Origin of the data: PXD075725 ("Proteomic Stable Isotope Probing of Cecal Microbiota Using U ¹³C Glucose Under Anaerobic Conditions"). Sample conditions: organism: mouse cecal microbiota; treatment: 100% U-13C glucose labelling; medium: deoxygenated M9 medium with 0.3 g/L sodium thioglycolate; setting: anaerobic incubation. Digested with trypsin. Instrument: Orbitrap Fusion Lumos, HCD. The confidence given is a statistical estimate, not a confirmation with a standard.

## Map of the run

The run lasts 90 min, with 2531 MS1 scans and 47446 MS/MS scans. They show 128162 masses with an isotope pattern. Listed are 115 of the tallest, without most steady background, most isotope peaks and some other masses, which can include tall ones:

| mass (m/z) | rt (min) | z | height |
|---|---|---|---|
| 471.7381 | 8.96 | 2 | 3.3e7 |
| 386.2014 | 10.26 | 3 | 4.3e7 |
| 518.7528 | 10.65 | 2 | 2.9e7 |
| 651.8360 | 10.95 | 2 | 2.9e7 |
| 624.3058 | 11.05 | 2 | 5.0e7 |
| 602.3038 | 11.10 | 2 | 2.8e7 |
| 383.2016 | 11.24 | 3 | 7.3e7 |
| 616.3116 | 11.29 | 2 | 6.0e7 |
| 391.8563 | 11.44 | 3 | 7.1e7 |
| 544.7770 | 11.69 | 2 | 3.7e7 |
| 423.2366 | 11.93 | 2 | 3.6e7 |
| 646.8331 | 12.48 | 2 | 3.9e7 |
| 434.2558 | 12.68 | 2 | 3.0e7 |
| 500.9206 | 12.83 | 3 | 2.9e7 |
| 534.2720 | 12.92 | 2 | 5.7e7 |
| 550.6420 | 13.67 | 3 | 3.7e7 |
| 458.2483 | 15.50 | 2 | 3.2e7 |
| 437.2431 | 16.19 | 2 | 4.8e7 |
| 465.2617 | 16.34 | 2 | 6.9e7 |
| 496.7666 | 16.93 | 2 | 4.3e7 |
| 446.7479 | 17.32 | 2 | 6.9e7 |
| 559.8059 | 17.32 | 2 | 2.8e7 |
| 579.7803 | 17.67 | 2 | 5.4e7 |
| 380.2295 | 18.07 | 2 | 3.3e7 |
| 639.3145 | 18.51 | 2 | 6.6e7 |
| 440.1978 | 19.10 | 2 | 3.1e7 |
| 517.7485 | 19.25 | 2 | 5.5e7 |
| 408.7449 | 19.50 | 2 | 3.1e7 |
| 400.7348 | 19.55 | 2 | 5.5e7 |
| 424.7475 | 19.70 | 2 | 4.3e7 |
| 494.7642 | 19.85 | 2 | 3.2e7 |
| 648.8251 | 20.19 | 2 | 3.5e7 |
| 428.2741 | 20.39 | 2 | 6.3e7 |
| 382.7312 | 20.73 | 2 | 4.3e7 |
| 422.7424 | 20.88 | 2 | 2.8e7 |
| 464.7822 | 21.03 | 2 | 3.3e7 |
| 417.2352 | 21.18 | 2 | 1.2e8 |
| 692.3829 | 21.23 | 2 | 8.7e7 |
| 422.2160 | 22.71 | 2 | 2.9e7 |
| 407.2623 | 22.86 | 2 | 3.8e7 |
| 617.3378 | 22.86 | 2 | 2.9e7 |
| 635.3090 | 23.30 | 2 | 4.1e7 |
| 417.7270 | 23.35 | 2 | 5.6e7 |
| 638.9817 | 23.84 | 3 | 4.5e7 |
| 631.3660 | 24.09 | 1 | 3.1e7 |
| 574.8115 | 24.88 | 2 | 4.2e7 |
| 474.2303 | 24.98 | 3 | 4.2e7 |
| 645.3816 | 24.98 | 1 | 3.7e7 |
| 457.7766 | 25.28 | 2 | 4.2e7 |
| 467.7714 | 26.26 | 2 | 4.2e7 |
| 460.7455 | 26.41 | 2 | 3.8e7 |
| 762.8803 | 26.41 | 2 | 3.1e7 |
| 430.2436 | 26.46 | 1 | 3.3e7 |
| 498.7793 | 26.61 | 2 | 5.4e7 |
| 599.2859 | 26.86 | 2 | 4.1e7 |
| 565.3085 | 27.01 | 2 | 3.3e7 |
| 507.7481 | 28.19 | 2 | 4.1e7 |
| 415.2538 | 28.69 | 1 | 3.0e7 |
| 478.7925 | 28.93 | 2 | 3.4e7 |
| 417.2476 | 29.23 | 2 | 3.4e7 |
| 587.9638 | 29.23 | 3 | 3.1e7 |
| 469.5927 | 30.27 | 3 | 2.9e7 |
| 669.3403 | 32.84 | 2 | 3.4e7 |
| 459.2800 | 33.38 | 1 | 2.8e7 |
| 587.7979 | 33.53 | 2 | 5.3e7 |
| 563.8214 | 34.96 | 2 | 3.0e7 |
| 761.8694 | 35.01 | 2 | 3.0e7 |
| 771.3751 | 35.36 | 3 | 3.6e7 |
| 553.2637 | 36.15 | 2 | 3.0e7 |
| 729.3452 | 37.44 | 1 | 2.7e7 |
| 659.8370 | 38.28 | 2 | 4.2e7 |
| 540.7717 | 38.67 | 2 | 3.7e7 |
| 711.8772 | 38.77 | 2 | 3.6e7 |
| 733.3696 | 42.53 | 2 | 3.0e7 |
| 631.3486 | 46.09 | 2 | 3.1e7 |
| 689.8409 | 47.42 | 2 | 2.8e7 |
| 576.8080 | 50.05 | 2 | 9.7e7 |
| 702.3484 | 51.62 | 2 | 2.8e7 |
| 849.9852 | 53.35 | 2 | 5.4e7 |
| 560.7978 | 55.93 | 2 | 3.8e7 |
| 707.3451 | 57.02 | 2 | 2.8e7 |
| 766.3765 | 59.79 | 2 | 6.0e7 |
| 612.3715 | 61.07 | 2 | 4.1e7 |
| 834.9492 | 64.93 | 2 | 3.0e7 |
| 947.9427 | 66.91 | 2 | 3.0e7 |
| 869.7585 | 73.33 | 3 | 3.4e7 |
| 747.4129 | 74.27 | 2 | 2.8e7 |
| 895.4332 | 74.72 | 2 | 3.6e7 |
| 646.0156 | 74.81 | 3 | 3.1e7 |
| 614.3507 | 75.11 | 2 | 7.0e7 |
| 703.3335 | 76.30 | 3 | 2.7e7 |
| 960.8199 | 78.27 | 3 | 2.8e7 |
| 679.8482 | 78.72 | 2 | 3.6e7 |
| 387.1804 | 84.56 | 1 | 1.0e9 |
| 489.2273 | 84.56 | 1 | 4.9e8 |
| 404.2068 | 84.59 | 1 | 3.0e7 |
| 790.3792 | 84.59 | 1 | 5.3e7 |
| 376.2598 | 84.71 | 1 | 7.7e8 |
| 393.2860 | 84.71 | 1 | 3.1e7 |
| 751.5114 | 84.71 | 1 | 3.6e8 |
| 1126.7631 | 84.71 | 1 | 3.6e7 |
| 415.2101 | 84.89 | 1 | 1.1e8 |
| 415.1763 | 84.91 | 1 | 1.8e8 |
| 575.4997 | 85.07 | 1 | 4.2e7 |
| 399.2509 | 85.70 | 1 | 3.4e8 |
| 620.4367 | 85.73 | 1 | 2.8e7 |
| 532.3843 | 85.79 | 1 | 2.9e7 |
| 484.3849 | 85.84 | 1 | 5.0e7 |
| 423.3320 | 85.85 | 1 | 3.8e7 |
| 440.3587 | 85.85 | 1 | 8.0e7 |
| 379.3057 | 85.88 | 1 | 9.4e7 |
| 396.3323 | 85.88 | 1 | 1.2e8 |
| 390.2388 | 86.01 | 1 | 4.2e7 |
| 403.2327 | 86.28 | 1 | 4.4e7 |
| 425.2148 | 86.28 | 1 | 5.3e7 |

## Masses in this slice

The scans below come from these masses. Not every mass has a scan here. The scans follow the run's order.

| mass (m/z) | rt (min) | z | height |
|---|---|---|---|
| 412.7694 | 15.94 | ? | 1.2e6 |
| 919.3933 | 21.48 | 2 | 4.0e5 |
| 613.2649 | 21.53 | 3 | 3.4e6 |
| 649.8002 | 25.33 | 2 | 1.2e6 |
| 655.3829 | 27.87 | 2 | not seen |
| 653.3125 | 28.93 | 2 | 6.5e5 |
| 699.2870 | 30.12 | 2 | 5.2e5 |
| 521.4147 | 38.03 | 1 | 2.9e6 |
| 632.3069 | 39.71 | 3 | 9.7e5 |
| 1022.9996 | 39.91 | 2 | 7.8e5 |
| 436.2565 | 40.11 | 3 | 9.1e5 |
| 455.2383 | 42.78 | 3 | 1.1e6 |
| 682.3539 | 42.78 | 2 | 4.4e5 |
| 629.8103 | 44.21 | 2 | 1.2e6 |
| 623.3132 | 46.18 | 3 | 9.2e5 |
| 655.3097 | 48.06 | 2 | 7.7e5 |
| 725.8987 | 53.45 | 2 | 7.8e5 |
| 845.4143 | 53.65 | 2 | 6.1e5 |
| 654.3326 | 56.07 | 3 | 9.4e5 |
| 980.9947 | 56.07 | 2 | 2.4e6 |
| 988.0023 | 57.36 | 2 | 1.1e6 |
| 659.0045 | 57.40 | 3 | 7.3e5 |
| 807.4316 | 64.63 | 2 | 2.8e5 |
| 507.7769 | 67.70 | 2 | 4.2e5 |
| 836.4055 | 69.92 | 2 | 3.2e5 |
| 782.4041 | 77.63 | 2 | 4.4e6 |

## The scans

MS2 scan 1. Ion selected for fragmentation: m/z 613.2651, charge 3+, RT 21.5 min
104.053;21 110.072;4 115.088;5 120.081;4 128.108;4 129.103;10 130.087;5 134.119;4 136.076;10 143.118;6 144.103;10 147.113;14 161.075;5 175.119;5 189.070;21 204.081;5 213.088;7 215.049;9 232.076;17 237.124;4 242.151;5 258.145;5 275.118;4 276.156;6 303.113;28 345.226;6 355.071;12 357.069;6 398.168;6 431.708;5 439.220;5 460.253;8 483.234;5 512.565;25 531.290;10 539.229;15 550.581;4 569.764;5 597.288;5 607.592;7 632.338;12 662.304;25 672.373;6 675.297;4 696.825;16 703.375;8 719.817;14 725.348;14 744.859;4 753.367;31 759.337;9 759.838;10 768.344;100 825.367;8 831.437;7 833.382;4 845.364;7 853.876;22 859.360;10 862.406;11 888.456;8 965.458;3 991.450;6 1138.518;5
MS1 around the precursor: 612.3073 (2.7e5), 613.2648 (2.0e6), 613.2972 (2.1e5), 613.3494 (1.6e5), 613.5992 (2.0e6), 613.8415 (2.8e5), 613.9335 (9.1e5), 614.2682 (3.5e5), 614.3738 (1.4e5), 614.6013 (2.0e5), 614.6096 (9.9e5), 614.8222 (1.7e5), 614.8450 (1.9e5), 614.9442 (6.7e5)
Best match: MGNPDGQFEHGASAYEK
Posterior probability: 99%
Ion assignments:
147.113  y1
276.156  y2
439.220  y3
597.288  y5
725.348  y7
862.406  y8
431.708  y8++
991.450  y9
1138.518  y10
569.764  y10++
662.304  y12++
719.817  y13++
768.344  y14++
512.565  y14+++
825.367  y15++
550.581  y15+++
853.876  y16++
189.070  b2
303.113  b3
129.103  y1-H2O
130.087  y1-NH3
258.145  y2-H2O
759.337  y14-H2O++
759.838  y14-NH3++
161.075  a2
275.118  a3
607.592  precursor-NH3+++
213.088  internal PD
398.168  internal PDGQ
104.053  Imm-M
110.072  Imm-H
120.081  Imm-F
136.076  Imm-Y

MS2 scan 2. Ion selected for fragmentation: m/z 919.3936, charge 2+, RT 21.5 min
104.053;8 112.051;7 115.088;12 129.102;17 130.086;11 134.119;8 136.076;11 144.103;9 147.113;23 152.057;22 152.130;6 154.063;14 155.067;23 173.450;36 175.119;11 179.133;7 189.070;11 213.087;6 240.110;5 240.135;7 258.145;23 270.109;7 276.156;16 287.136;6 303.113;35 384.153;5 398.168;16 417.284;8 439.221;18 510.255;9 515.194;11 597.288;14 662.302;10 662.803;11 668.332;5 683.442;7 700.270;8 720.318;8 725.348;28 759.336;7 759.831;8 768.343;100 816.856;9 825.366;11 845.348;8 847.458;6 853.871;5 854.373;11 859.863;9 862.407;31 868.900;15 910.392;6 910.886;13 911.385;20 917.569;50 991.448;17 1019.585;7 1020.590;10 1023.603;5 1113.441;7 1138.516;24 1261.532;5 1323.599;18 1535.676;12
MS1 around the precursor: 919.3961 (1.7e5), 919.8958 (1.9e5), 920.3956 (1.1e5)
Same neutral mass as scan 1, in a different charge state and at about the same time. The peaks in common include scan 1's y7, y8, y9, y10, y12++, y14++, y15++ and y16++.
Best match: MGNPDGQFEHGASAYEK
Posterior probability: 99%
Ion assignments:
147.113  y1
276.156  y2
439.221  y3
510.255  y4
597.288  y5
668.332  y6
725.348  y7
862.407  y8
991.448  y9
1138.516  y10
1323.599  y12
662.302  y12++
1535.676  y14
768.343  y14++
825.366  y15++
853.871  y16++
189.070  b2
303.113  b3
515.194  b5
700.270  b7
1113.441  b10
129.102  y1-H2O
130.086  y1-NH3
258.145  y2-H2O
759.336  y14-H2O++
759.831  y14-NH3++
816.856  y15-NH3++
910.392  precursor-H2O++
910.886  precursor-NH3++
213.087  internal PD
270.109  internal PDG
287.136  internal GASA
384.153  internal GNPD
398.168  internal PDGQ
104.053  Imm-M
136.076  Imm-Y
662.803  y12++ isotope
854.373  y16++ isotope
911.385  precursor-NH3++ isotope

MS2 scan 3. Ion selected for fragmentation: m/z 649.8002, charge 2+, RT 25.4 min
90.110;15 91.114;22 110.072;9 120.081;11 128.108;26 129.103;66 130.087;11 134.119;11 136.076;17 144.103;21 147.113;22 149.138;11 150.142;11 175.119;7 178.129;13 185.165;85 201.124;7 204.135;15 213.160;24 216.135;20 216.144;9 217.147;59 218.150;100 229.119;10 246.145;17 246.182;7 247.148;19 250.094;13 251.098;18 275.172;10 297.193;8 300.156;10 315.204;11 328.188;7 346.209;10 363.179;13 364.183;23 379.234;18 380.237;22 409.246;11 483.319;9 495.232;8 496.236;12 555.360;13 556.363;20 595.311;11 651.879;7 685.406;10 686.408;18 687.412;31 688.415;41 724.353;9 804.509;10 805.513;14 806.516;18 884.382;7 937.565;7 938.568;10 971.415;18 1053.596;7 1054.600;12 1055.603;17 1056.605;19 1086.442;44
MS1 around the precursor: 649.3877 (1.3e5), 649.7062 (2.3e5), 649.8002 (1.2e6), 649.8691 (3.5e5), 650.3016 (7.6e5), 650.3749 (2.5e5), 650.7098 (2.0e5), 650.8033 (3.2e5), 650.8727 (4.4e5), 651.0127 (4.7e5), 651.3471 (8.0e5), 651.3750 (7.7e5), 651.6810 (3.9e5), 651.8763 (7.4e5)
Best match: VLDSC[Carbamidomethyl]EADYVK
Posterior probability: 99%
Ion assignments:
147.113  y1
246.182  y2
409.246  y3
595.311  y5
724.353  y6
884.382  y7
971.415  y8
1086.442  y9
213.160  b2
328.188  b3
129.103  y1-H2O
130.087  y1-NH3
185.165  a2
136.076  Imm-Y

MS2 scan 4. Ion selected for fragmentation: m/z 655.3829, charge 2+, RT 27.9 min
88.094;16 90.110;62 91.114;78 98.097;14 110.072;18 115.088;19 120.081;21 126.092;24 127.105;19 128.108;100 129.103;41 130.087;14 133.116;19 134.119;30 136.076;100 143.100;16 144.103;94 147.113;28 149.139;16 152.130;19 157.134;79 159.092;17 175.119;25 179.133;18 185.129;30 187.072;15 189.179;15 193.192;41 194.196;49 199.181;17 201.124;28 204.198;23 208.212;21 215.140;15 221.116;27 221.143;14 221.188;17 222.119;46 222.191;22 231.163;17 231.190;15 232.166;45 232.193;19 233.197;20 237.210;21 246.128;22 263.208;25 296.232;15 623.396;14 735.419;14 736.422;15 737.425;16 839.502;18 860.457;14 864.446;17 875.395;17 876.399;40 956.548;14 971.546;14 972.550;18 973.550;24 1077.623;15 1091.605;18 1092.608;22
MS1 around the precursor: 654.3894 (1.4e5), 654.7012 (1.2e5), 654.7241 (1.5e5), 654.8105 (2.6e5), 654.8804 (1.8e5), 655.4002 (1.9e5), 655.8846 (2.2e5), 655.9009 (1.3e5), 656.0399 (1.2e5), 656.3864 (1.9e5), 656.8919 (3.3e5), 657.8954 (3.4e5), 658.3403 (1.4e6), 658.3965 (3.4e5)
Best match: none found

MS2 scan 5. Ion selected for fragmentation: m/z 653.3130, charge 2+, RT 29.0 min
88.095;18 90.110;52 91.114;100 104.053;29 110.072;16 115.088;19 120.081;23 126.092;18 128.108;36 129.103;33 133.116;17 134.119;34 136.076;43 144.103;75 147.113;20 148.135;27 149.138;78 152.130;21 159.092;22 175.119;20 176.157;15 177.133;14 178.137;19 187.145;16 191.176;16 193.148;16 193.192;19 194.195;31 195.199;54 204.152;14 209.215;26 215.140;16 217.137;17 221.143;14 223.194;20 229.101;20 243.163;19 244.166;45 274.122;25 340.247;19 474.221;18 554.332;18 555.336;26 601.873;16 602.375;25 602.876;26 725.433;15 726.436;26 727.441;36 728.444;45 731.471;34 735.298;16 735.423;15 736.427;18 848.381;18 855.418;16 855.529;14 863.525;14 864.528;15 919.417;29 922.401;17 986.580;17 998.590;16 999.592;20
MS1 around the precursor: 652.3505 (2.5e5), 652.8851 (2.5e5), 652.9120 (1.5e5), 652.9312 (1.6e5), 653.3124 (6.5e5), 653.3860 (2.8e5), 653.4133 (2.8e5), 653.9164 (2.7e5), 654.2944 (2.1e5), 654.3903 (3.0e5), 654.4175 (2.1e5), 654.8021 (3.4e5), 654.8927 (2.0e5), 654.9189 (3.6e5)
Best match: AAMLAIM[Oxidation]NPDDK
Posterior probability: 90%
Ion assignments:
147.113  y1
474.221  y4
735.298  y6
848.381  y7
919.417  y8
274.122  b3
129.103  y1-H2O
855.418  y8-CH4SO
115.088  a2
104.053  Imm-M

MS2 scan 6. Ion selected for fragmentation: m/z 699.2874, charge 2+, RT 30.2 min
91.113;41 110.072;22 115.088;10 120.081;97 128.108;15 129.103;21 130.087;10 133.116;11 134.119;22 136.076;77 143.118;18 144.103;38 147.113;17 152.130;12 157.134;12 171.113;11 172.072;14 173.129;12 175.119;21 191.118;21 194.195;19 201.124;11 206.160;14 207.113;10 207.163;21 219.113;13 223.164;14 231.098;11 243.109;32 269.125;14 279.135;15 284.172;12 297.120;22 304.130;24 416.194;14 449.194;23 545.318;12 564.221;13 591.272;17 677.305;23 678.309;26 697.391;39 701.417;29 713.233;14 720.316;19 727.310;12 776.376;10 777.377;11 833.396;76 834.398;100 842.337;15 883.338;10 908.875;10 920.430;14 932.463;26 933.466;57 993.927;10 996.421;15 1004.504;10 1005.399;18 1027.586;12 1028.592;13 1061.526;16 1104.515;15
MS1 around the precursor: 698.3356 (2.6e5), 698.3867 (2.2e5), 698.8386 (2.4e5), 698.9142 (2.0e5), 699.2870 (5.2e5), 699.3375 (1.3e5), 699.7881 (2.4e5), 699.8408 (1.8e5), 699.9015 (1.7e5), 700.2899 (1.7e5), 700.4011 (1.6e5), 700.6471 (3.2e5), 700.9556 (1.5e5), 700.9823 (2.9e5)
Best match: GTYAYDFC[Carbamidomethyl]DTGK
Posterior probability: 90%
Ion assignments:
147.113  y1
727.310  y6
842.337  y7
1005.399  y8
129.103  y1-H2O
130.087  y1-NH3
304.130  b3-H2O
120.081  Imm-F
136.076  Imm-Y

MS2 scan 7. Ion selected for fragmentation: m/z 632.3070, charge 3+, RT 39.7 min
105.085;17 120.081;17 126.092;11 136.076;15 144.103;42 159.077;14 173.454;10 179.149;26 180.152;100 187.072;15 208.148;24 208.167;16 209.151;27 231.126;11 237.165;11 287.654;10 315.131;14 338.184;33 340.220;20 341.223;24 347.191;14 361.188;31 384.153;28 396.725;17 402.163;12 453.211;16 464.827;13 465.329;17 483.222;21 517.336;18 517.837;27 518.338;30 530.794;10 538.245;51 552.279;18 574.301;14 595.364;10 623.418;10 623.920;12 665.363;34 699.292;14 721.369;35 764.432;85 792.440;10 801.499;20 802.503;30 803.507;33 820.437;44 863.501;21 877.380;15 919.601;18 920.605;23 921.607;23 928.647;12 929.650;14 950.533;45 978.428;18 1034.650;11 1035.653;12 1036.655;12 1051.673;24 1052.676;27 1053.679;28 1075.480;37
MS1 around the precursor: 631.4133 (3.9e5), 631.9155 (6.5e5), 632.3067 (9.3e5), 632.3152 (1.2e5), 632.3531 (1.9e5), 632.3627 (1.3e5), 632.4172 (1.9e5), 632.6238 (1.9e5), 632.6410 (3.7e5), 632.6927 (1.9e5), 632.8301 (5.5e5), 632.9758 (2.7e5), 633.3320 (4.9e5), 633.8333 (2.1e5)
Best match: PPLHEFVPTDEEDIEK
Posterior probability: 85%
Next best: other (confidence 15%)
Ion assignments:
877.380  y7
978.428  y8
1075.480  y9
538.245  y9++
574.301  b5
287.654  b5++
721.369  b6
361.188  b6++
820.437  b7
792.440  a7
120.081  Imm-F

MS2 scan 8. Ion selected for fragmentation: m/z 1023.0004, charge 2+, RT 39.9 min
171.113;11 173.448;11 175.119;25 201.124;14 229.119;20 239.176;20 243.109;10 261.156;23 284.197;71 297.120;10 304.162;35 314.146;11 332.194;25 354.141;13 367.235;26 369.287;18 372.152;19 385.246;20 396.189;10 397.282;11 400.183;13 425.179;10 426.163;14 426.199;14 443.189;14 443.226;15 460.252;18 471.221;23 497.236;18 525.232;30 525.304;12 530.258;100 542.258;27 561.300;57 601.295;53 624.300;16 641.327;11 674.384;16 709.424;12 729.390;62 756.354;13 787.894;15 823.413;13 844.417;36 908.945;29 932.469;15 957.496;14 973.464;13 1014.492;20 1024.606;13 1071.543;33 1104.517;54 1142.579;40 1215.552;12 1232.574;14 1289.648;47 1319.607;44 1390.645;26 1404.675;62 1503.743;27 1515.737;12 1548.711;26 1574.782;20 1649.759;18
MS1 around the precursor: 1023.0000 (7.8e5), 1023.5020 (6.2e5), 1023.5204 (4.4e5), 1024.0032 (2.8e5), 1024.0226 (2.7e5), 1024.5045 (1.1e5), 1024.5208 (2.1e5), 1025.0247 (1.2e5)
Best match: no confident match

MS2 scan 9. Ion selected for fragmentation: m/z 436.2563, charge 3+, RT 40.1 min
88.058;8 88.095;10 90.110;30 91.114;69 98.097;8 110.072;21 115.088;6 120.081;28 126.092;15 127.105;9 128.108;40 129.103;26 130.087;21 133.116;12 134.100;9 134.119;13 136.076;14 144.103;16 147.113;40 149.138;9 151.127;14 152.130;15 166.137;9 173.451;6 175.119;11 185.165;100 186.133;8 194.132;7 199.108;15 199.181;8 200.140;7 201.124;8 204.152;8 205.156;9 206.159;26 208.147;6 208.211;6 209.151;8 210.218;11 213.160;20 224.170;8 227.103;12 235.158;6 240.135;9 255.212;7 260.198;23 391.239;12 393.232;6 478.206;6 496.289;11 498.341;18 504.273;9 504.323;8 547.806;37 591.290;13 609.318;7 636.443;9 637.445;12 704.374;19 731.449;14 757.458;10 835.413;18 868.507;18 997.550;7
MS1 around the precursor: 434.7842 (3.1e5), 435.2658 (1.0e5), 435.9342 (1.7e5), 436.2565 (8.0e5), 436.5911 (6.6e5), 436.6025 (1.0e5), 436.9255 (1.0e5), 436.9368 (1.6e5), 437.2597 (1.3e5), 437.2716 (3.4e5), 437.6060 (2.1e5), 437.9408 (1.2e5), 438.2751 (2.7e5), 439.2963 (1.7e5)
Best match: VLPEHNLLMIK
Posterior probability: 99%
Ion assignments:
147.113  y1
260.198  y2
391.239  y3
504.323  y4
731.449  y6
868.507  y7
997.550  y8
547.806  y9++
213.160  b2
129.103  y1-H2O
130.087  y1-NH3
185.165  a2
478.206  internal PEHN
591.290  internal PEHNL
704.374  internal PEHNLL
110.072  Imm-H

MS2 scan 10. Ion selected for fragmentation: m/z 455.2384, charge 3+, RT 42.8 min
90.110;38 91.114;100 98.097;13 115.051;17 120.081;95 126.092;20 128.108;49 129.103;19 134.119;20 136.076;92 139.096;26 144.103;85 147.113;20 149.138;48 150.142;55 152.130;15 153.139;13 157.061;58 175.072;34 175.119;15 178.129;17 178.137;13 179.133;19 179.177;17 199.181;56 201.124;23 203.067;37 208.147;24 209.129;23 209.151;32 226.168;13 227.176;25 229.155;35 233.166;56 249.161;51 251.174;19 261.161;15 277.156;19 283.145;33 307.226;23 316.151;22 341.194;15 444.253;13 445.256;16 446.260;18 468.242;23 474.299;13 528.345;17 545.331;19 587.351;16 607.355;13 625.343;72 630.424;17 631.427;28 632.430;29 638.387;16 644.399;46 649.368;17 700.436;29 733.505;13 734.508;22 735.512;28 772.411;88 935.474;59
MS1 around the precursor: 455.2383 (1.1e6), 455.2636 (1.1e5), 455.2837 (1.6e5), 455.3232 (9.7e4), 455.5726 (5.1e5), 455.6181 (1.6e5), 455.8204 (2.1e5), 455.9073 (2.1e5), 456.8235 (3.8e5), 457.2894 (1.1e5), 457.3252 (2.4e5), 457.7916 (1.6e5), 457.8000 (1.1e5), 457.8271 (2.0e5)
Best match: SDIIYFGNLGHK
Posterior probability: 99%
Ion assignments:
147.113  y1
341.194  y3
625.343  y6
772.411  y7
935.474  y8
468.242  y8++
203.067  b2
316.151  b3
129.103  y1-H2O
175.072  a2
120.081  Imm-F
136.076  Imm-Y

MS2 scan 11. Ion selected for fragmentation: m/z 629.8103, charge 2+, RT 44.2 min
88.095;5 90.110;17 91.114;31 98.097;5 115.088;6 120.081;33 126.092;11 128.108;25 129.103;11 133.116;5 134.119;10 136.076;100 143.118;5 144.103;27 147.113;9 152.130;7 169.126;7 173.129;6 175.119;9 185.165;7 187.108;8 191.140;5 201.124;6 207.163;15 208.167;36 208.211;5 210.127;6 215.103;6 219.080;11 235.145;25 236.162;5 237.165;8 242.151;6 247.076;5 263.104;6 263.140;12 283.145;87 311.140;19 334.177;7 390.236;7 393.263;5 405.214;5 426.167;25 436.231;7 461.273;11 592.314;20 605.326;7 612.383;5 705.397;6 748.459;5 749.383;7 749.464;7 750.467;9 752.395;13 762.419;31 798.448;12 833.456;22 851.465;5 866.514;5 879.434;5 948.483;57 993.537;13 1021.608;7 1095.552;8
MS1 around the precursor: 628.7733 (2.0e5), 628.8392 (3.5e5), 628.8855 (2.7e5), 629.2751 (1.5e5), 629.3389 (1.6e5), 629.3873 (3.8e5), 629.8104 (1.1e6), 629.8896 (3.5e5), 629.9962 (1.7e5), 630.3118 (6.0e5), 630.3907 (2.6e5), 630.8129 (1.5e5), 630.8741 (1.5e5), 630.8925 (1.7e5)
Best match: YFDAGIMAGSVK
Posterior probability: 99%
Ion assignments:
147.113  y1
390.236  y4
461.273  y5
592.314  y6
705.397  y7
762.419  y8
833.456  y9
948.483  y10
1095.552  y11
311.140  b2
426.167  b3
129.103  y1-H2O
283.145  a2
187.108  internal SV
242.151  internal AGI
263.104  internal FD
120.081  Imm-F
136.076  Imm-Y
Likely co-fragmented peptide: YVAAVFGLSGSGK (2+, m/z 628.34): b2 263.140, b3 334.177, b4 405.214, y7 605.326, y8 752.395, y9 851.465, y11 993.537

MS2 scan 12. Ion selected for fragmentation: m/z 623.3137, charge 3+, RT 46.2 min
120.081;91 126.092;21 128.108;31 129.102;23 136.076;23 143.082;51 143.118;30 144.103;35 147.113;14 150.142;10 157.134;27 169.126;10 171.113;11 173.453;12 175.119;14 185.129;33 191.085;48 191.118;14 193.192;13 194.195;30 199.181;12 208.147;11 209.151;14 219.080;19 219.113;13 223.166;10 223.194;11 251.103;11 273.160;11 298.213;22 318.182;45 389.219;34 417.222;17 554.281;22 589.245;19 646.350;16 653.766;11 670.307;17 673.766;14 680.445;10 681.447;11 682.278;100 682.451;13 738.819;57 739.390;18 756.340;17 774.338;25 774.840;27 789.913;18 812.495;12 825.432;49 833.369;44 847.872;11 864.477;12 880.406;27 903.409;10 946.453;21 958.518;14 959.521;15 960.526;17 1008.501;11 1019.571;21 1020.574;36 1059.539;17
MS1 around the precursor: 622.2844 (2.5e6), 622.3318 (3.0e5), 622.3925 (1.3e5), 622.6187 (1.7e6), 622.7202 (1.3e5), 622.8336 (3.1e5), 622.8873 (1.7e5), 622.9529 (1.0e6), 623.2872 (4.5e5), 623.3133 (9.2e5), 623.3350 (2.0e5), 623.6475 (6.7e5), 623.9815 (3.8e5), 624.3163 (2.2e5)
Best match: SMATWALVKPESADAYK
Posterior probability: 99%
Ion assignments:
147.113  y1
880.406  y8
1008.501  y9
646.350  y12++
739.390  y13++
789.913  y14++
825.432  y15++
219.080  b2
129.102  y1-H2O
191.085  a2
136.076  Imm-Y
Likely co-fragmented peptide: GLFAIGEC[Carbamidomethyl]NFSDHGANR (3+, m/z 622.28): b2 171.113, y1 175.119, b3 318.182, b4 389.219, y4 417.222, y5 554.281, y7 756.340, y8 903.409

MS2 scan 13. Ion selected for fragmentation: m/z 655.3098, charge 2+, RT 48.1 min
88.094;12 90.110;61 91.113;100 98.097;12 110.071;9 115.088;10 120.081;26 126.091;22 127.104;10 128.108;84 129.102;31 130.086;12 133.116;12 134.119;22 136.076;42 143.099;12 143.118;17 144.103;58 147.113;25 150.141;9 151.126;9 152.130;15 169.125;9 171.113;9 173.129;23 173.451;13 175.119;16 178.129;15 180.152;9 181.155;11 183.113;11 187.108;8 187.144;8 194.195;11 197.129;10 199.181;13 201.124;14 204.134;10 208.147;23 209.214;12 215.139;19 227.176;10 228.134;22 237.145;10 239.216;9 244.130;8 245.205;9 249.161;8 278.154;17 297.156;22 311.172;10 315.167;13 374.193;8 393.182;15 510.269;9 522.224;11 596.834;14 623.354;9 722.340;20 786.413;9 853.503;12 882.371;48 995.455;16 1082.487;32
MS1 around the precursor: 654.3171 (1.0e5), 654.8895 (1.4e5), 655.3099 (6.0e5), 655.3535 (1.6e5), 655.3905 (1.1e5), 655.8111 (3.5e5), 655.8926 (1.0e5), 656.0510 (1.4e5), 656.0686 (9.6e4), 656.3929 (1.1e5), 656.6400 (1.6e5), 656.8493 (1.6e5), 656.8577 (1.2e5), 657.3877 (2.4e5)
Best match: AGVSIC[Carbamidomethyl]SLEDMK
Posterior probability: 99%
Ion assignments:
147.113  y1
278.154  y2
393.182  y3
522.224  y4
722.340  y6
882.371  y7
995.455  y8
1082.487  y9
228.134  b3
315.167  b4
129.102  y1-H2O
130.086  y1-NH3
297.156  b4-H2O
244.130  internal GVS

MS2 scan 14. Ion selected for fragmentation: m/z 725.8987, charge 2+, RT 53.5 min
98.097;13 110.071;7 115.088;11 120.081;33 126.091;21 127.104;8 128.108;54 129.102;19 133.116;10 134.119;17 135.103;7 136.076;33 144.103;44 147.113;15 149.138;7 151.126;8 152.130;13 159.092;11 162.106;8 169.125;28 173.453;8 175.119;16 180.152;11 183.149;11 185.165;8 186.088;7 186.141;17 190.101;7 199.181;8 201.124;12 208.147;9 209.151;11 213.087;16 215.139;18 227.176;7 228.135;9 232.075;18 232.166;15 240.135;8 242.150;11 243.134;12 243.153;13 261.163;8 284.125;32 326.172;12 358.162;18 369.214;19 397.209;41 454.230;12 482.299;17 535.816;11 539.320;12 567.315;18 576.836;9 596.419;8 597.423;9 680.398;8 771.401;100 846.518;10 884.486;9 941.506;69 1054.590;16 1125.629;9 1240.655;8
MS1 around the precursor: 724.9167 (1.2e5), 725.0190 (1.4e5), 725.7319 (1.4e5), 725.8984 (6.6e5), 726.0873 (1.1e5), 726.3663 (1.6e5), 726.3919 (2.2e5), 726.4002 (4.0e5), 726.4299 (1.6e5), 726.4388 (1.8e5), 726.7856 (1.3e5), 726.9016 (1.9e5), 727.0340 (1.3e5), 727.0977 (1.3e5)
Best match: LPDAIGIPEEQLR
Posterior probability: 99%
Ion assignments:
175.119  y1
771.401  y6
884.486  y7
941.506  y8
1054.590  y9
1125.629  y10
1240.655  y11
326.172  b3
397.209  b4
567.315  b6
680.398  b7
183.149  a2
369.214  a4
539.320  a6
242.150  internal AIG
284.125  internal PDA
454.230  internal PDAIG

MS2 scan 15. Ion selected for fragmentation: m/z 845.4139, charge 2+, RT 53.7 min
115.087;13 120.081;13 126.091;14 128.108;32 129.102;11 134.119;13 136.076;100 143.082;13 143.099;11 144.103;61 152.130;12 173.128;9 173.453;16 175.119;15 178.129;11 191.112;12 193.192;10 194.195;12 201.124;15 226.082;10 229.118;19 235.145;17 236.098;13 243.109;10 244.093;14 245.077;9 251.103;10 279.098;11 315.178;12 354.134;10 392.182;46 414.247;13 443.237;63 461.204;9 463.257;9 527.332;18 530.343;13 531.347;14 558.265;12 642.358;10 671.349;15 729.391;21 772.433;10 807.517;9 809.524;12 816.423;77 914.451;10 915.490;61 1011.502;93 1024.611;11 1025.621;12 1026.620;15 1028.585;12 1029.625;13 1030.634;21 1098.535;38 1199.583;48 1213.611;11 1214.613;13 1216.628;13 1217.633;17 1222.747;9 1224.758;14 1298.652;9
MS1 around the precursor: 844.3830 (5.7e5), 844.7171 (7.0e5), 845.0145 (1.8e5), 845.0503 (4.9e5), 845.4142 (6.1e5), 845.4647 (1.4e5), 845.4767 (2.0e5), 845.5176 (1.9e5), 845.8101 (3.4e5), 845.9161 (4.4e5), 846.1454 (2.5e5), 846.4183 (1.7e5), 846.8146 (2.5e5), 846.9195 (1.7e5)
Best match: IDYVTSPGWIDGPGGR
Posterior probability: 99%
Ion assignments:
175.119  y1
443.237  y5
558.265  y6
671.349  y7
914.451  y9
1011.502  y10
1098.535  y11
1199.583  y12
1298.652  y13
229.118  b2
392.182  b3
201.124  a2
136.076  Imm-Y

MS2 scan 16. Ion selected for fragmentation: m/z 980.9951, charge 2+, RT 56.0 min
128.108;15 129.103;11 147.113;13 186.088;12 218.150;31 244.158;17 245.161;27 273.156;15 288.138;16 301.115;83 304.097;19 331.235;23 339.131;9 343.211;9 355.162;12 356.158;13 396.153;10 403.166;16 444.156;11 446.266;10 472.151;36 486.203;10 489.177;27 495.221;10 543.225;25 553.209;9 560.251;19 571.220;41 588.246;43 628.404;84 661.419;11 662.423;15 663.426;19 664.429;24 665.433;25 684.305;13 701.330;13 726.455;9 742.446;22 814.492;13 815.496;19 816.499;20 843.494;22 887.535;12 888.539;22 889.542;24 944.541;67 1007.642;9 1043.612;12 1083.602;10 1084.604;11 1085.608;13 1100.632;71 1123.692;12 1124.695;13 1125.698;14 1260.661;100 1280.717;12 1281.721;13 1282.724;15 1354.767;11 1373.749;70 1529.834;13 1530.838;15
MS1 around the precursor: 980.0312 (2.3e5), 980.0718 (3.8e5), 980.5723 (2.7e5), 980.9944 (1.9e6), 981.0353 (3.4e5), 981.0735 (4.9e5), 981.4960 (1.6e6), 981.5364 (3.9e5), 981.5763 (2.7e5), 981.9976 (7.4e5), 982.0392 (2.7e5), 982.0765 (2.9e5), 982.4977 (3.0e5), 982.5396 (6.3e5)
Best match: ANDMGVIC[Carbamidomethyl]GVTTNPSLIAK
Posterior probability: 99%
Ion assignments:
147.113  y1
218.150  y2
331.235  y3
628.404  y6
742.446  y7
843.494  y8
944.541  y9
1043.612  y10
1100.632  y11
1260.661  y12
1373.749  y13
1529.834  y15
186.088  b2
301.115  b3
489.177  b5
588.246  b6
701.330  b7
129.103  y1-H2O
1083.602  y11-NH3
472.151  b5-NH3
571.220  b6-NH3
684.305  b7-NH3
560.251  a6
288.138  internal MGV
304.097  internal DMG
403.166  internal DMGV
1084.604  y11-NH3 isotope
1085.608  y11-NH3 2nd isotope
1530.838  y15 isotope

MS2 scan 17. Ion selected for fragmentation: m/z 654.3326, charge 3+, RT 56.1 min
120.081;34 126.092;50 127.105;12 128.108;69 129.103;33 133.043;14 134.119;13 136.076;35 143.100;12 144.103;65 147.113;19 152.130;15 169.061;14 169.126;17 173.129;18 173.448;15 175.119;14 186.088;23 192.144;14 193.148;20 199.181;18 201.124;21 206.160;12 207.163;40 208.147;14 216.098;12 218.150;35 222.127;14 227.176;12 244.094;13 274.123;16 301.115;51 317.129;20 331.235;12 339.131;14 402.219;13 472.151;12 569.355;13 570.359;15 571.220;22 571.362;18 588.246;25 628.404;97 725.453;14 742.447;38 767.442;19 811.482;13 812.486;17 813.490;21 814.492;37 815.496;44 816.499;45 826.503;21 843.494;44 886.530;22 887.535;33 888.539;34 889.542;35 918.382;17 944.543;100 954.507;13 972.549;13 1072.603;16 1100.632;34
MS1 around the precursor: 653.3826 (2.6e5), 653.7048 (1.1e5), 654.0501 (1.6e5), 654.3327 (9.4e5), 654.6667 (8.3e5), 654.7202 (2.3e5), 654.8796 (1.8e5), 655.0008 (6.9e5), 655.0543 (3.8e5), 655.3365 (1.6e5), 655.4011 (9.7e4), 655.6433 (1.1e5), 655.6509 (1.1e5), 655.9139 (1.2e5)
Same neutral mass as scan 16, in a different charge state and at about the same time. Shared peaks include that scan's y1, y2, y3, y6, y7, y8, y9 and y11.
Best match: ANDMGVIC[Carbamidomethyl]GVTTNPSLIAK
Posterior probability: 99%
Ion assignments:
147.113  y1
218.150  y2
331.235  y3
628.404  y6
742.447  y7
843.494  y8
944.543  y9
1100.632  y11
186.088  b2
301.115  b3
588.246  b6
918.382  b9
129.103  y1-H2O
201.124  y2-NH3
169.061  b2-NH3
472.151  b5-NH3
571.220  b6-NH3
317.129  internal C[Carbamidomethyl]GV
133.043  Imm-C(cam)

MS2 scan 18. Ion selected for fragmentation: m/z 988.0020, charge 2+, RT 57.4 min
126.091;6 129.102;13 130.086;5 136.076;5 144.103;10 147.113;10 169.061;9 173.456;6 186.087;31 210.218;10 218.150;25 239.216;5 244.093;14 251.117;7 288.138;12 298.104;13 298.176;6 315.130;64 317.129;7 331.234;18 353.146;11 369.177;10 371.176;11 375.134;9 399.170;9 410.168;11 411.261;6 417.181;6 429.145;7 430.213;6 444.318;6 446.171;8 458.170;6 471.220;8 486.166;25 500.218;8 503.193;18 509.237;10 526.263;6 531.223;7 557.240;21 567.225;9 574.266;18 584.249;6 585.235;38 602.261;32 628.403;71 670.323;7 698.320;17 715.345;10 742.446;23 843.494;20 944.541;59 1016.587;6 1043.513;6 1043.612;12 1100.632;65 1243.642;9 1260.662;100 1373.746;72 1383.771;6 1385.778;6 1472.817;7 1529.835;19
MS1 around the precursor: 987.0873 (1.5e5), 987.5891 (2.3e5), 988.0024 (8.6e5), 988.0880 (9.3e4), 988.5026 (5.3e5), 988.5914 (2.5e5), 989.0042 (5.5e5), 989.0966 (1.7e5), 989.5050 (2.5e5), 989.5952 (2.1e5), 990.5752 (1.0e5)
Best match: unassigned

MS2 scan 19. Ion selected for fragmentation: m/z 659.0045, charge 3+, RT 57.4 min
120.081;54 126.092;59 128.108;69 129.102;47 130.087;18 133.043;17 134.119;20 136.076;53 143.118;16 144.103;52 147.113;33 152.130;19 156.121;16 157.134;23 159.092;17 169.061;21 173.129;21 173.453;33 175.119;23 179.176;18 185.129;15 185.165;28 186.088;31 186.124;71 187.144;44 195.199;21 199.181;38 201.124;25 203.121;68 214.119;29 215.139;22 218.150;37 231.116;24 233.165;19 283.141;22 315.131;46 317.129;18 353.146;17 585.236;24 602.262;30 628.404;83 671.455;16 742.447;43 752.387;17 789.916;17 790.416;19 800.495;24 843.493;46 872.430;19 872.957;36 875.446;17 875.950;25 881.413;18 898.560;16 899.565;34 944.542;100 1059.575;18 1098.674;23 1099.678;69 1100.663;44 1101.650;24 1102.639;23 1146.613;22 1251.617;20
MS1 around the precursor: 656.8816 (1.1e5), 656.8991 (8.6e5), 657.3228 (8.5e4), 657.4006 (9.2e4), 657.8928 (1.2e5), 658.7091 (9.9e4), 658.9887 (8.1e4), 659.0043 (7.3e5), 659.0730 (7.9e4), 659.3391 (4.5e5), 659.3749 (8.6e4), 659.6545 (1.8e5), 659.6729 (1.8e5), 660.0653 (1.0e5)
Best match: not identified

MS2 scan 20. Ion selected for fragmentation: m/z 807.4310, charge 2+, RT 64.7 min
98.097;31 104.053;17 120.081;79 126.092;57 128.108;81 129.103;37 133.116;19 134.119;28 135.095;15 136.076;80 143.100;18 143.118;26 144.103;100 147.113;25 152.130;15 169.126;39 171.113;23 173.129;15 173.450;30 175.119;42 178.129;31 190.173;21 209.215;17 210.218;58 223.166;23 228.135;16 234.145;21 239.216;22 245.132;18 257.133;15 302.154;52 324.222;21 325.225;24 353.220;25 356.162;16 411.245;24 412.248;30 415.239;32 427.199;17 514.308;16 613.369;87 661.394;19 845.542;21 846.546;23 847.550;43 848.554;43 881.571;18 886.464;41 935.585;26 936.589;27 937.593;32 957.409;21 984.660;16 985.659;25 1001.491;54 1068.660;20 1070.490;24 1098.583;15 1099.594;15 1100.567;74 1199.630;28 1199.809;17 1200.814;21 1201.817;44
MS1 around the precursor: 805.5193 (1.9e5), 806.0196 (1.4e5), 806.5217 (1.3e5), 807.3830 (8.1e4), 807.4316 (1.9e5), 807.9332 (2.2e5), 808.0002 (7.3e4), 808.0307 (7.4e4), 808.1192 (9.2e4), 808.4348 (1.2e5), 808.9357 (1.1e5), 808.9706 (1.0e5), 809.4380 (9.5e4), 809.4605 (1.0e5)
Best match: GIMLVVDGTDPELVR
Posterior probability: 99%
Ion assignments:
175.119  y1
1100.567  y10
1199.630  y11
171.113  b2
302.154  b3
415.239  b4
514.308  b5
613.369  b6
886.464  b9
1001.491  b10
143.118  a2
104.053  Imm-M

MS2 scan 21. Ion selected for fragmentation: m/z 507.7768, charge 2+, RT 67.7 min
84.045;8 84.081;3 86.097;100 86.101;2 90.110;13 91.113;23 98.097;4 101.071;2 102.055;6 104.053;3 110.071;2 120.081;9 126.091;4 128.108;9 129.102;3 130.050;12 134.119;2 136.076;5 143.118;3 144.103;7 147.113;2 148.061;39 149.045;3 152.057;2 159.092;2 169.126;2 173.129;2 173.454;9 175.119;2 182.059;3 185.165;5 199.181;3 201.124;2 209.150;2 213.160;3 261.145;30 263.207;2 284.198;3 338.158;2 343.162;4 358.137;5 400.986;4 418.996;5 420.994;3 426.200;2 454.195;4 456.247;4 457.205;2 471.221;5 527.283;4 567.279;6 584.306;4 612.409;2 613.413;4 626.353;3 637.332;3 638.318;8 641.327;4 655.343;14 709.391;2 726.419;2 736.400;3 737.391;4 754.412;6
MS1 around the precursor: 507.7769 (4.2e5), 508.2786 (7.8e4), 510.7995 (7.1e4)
Best match: QNDILAVIE
Posterior probability: 99%
Ion assignments:
148.061  y1
261.145  y2
358.137  b3
471.221  b4
584.306  b5
655.343  b6
754.412  b7
130.050  y1-H2O
454.195  b4-NH3
567.279  b5-NH3
637.332  b6-H2O
638.318  b6-NH3
736.400  b7-H2O
737.391  b7-NH3
101.071  a1
726.419  a7
185.165  internal VI-CO
213.160  internal VI
284.198  internal LAV
343.162  internal NDI
456.247  internal NDIL
84.045  Imm-E-H2O
86.097  Imm-L/I
102.055  Imm-E

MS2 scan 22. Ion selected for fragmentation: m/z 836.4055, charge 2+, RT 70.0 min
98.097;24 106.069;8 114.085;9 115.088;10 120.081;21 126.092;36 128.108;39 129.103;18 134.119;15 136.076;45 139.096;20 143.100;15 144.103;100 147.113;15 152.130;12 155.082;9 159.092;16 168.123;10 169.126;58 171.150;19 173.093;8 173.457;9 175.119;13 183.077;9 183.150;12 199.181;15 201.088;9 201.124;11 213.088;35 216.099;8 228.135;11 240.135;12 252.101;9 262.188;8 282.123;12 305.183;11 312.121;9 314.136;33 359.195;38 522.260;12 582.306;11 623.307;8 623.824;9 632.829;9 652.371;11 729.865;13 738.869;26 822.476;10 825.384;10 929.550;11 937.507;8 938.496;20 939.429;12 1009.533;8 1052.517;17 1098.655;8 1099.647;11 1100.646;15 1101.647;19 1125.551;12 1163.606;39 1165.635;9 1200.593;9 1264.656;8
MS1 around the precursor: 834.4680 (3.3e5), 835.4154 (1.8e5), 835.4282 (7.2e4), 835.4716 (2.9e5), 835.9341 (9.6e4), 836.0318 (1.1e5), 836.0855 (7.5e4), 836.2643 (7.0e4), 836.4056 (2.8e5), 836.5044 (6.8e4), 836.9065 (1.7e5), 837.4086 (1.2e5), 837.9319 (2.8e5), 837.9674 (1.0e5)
Best match: GSLNTFLNAMTYPDK
Posterior probability: 99%
Ion assignments:
147.113  y1
359.195  y3
522.260  y4
623.307  y5
825.384  y7
939.429  y8
1052.517  y9
129.103  y1-H2O
240.135  b3-H2O
120.081  Imm-F
136.076  Imm-Y

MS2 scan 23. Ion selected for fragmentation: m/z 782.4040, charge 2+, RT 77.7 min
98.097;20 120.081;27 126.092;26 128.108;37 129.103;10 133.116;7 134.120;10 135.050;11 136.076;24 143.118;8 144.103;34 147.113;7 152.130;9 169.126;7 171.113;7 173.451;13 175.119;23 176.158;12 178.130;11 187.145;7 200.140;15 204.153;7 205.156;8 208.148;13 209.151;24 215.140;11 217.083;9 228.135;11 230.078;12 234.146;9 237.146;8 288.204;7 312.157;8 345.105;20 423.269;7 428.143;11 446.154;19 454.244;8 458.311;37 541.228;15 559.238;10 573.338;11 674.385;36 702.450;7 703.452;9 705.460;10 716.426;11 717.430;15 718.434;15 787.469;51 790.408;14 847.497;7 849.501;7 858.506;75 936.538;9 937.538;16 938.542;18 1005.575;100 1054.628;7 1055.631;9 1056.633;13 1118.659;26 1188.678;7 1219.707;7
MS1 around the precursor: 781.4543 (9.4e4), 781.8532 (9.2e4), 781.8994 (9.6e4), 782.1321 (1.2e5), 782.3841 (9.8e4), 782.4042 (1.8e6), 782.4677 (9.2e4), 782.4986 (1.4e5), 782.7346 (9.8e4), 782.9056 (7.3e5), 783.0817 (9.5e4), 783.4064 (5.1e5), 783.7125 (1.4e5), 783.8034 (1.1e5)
Best match: GGDDTLFALTDGILR
Posterior probability: 99%
Ion assignments:
175.119  y1
288.204  y2
458.311  y4
573.338  y5
674.385  y6
787.469  y7
858.506  y8
1005.575  y9
1118.659  y10
1219.707  y11
230.078  b3
345.105  b4
446.154  b5
559.238  b6
428.143  b5-H2O
541.228  b6-H2O
143.118  internal GI-CO
171.113  internal GI
187.145  internal TL-CO
215.140  internal TL
217.083  internal DT
120.081  Imm-F

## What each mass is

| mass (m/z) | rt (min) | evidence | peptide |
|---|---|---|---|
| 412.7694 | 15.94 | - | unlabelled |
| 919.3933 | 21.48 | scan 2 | MGNPDGQFEHGASAYEK |
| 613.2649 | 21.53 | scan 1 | MGNPDGQFEHGASAYEK |
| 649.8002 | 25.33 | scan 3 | VLDSC[Carbamidomethyl]EADYVK |
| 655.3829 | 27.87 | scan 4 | unlabelled |
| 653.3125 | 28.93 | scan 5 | AAMLAIM[Oxidation]NPDDK |
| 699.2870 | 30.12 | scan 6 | GTYAYDFC[Carbamidomethyl]DTGK |
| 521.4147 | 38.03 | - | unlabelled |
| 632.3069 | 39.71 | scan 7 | PPLHEFVPTDEEDIEK |
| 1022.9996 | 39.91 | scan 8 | unlabelled |
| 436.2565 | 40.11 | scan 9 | VLPEHNLLMIK |
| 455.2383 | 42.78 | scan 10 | SDIIYFGNLGHK |
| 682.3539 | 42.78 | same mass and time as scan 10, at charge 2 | SDIIYFGNLGHK |
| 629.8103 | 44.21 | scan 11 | YFDAGIMAGSVK |
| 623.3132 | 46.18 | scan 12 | SMATWALVKPESADAYK |
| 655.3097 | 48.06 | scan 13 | AGVSIC[Carbamidomethyl]SLEDMK |
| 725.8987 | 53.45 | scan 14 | LPDAIGIPEEQLR |
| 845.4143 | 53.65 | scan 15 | IDYVTSPGWIDGPGGR |
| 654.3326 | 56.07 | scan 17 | ANDMGVIC[Carbamidomethyl]GVTTNPSLIAK |
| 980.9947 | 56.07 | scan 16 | ANDMGVIC[Carbamidomethyl]GVTTNPSLIAK |
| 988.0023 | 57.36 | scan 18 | unlabelled |
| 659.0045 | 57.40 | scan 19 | unlabelled |
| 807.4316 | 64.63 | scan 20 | GIMLVVDGTDPELVR |
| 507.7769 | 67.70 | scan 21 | QNDILAVIE |
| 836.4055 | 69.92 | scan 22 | GSLNTFLNAMTYPDK |
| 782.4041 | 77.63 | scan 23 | GGDDTLFALTDGILR |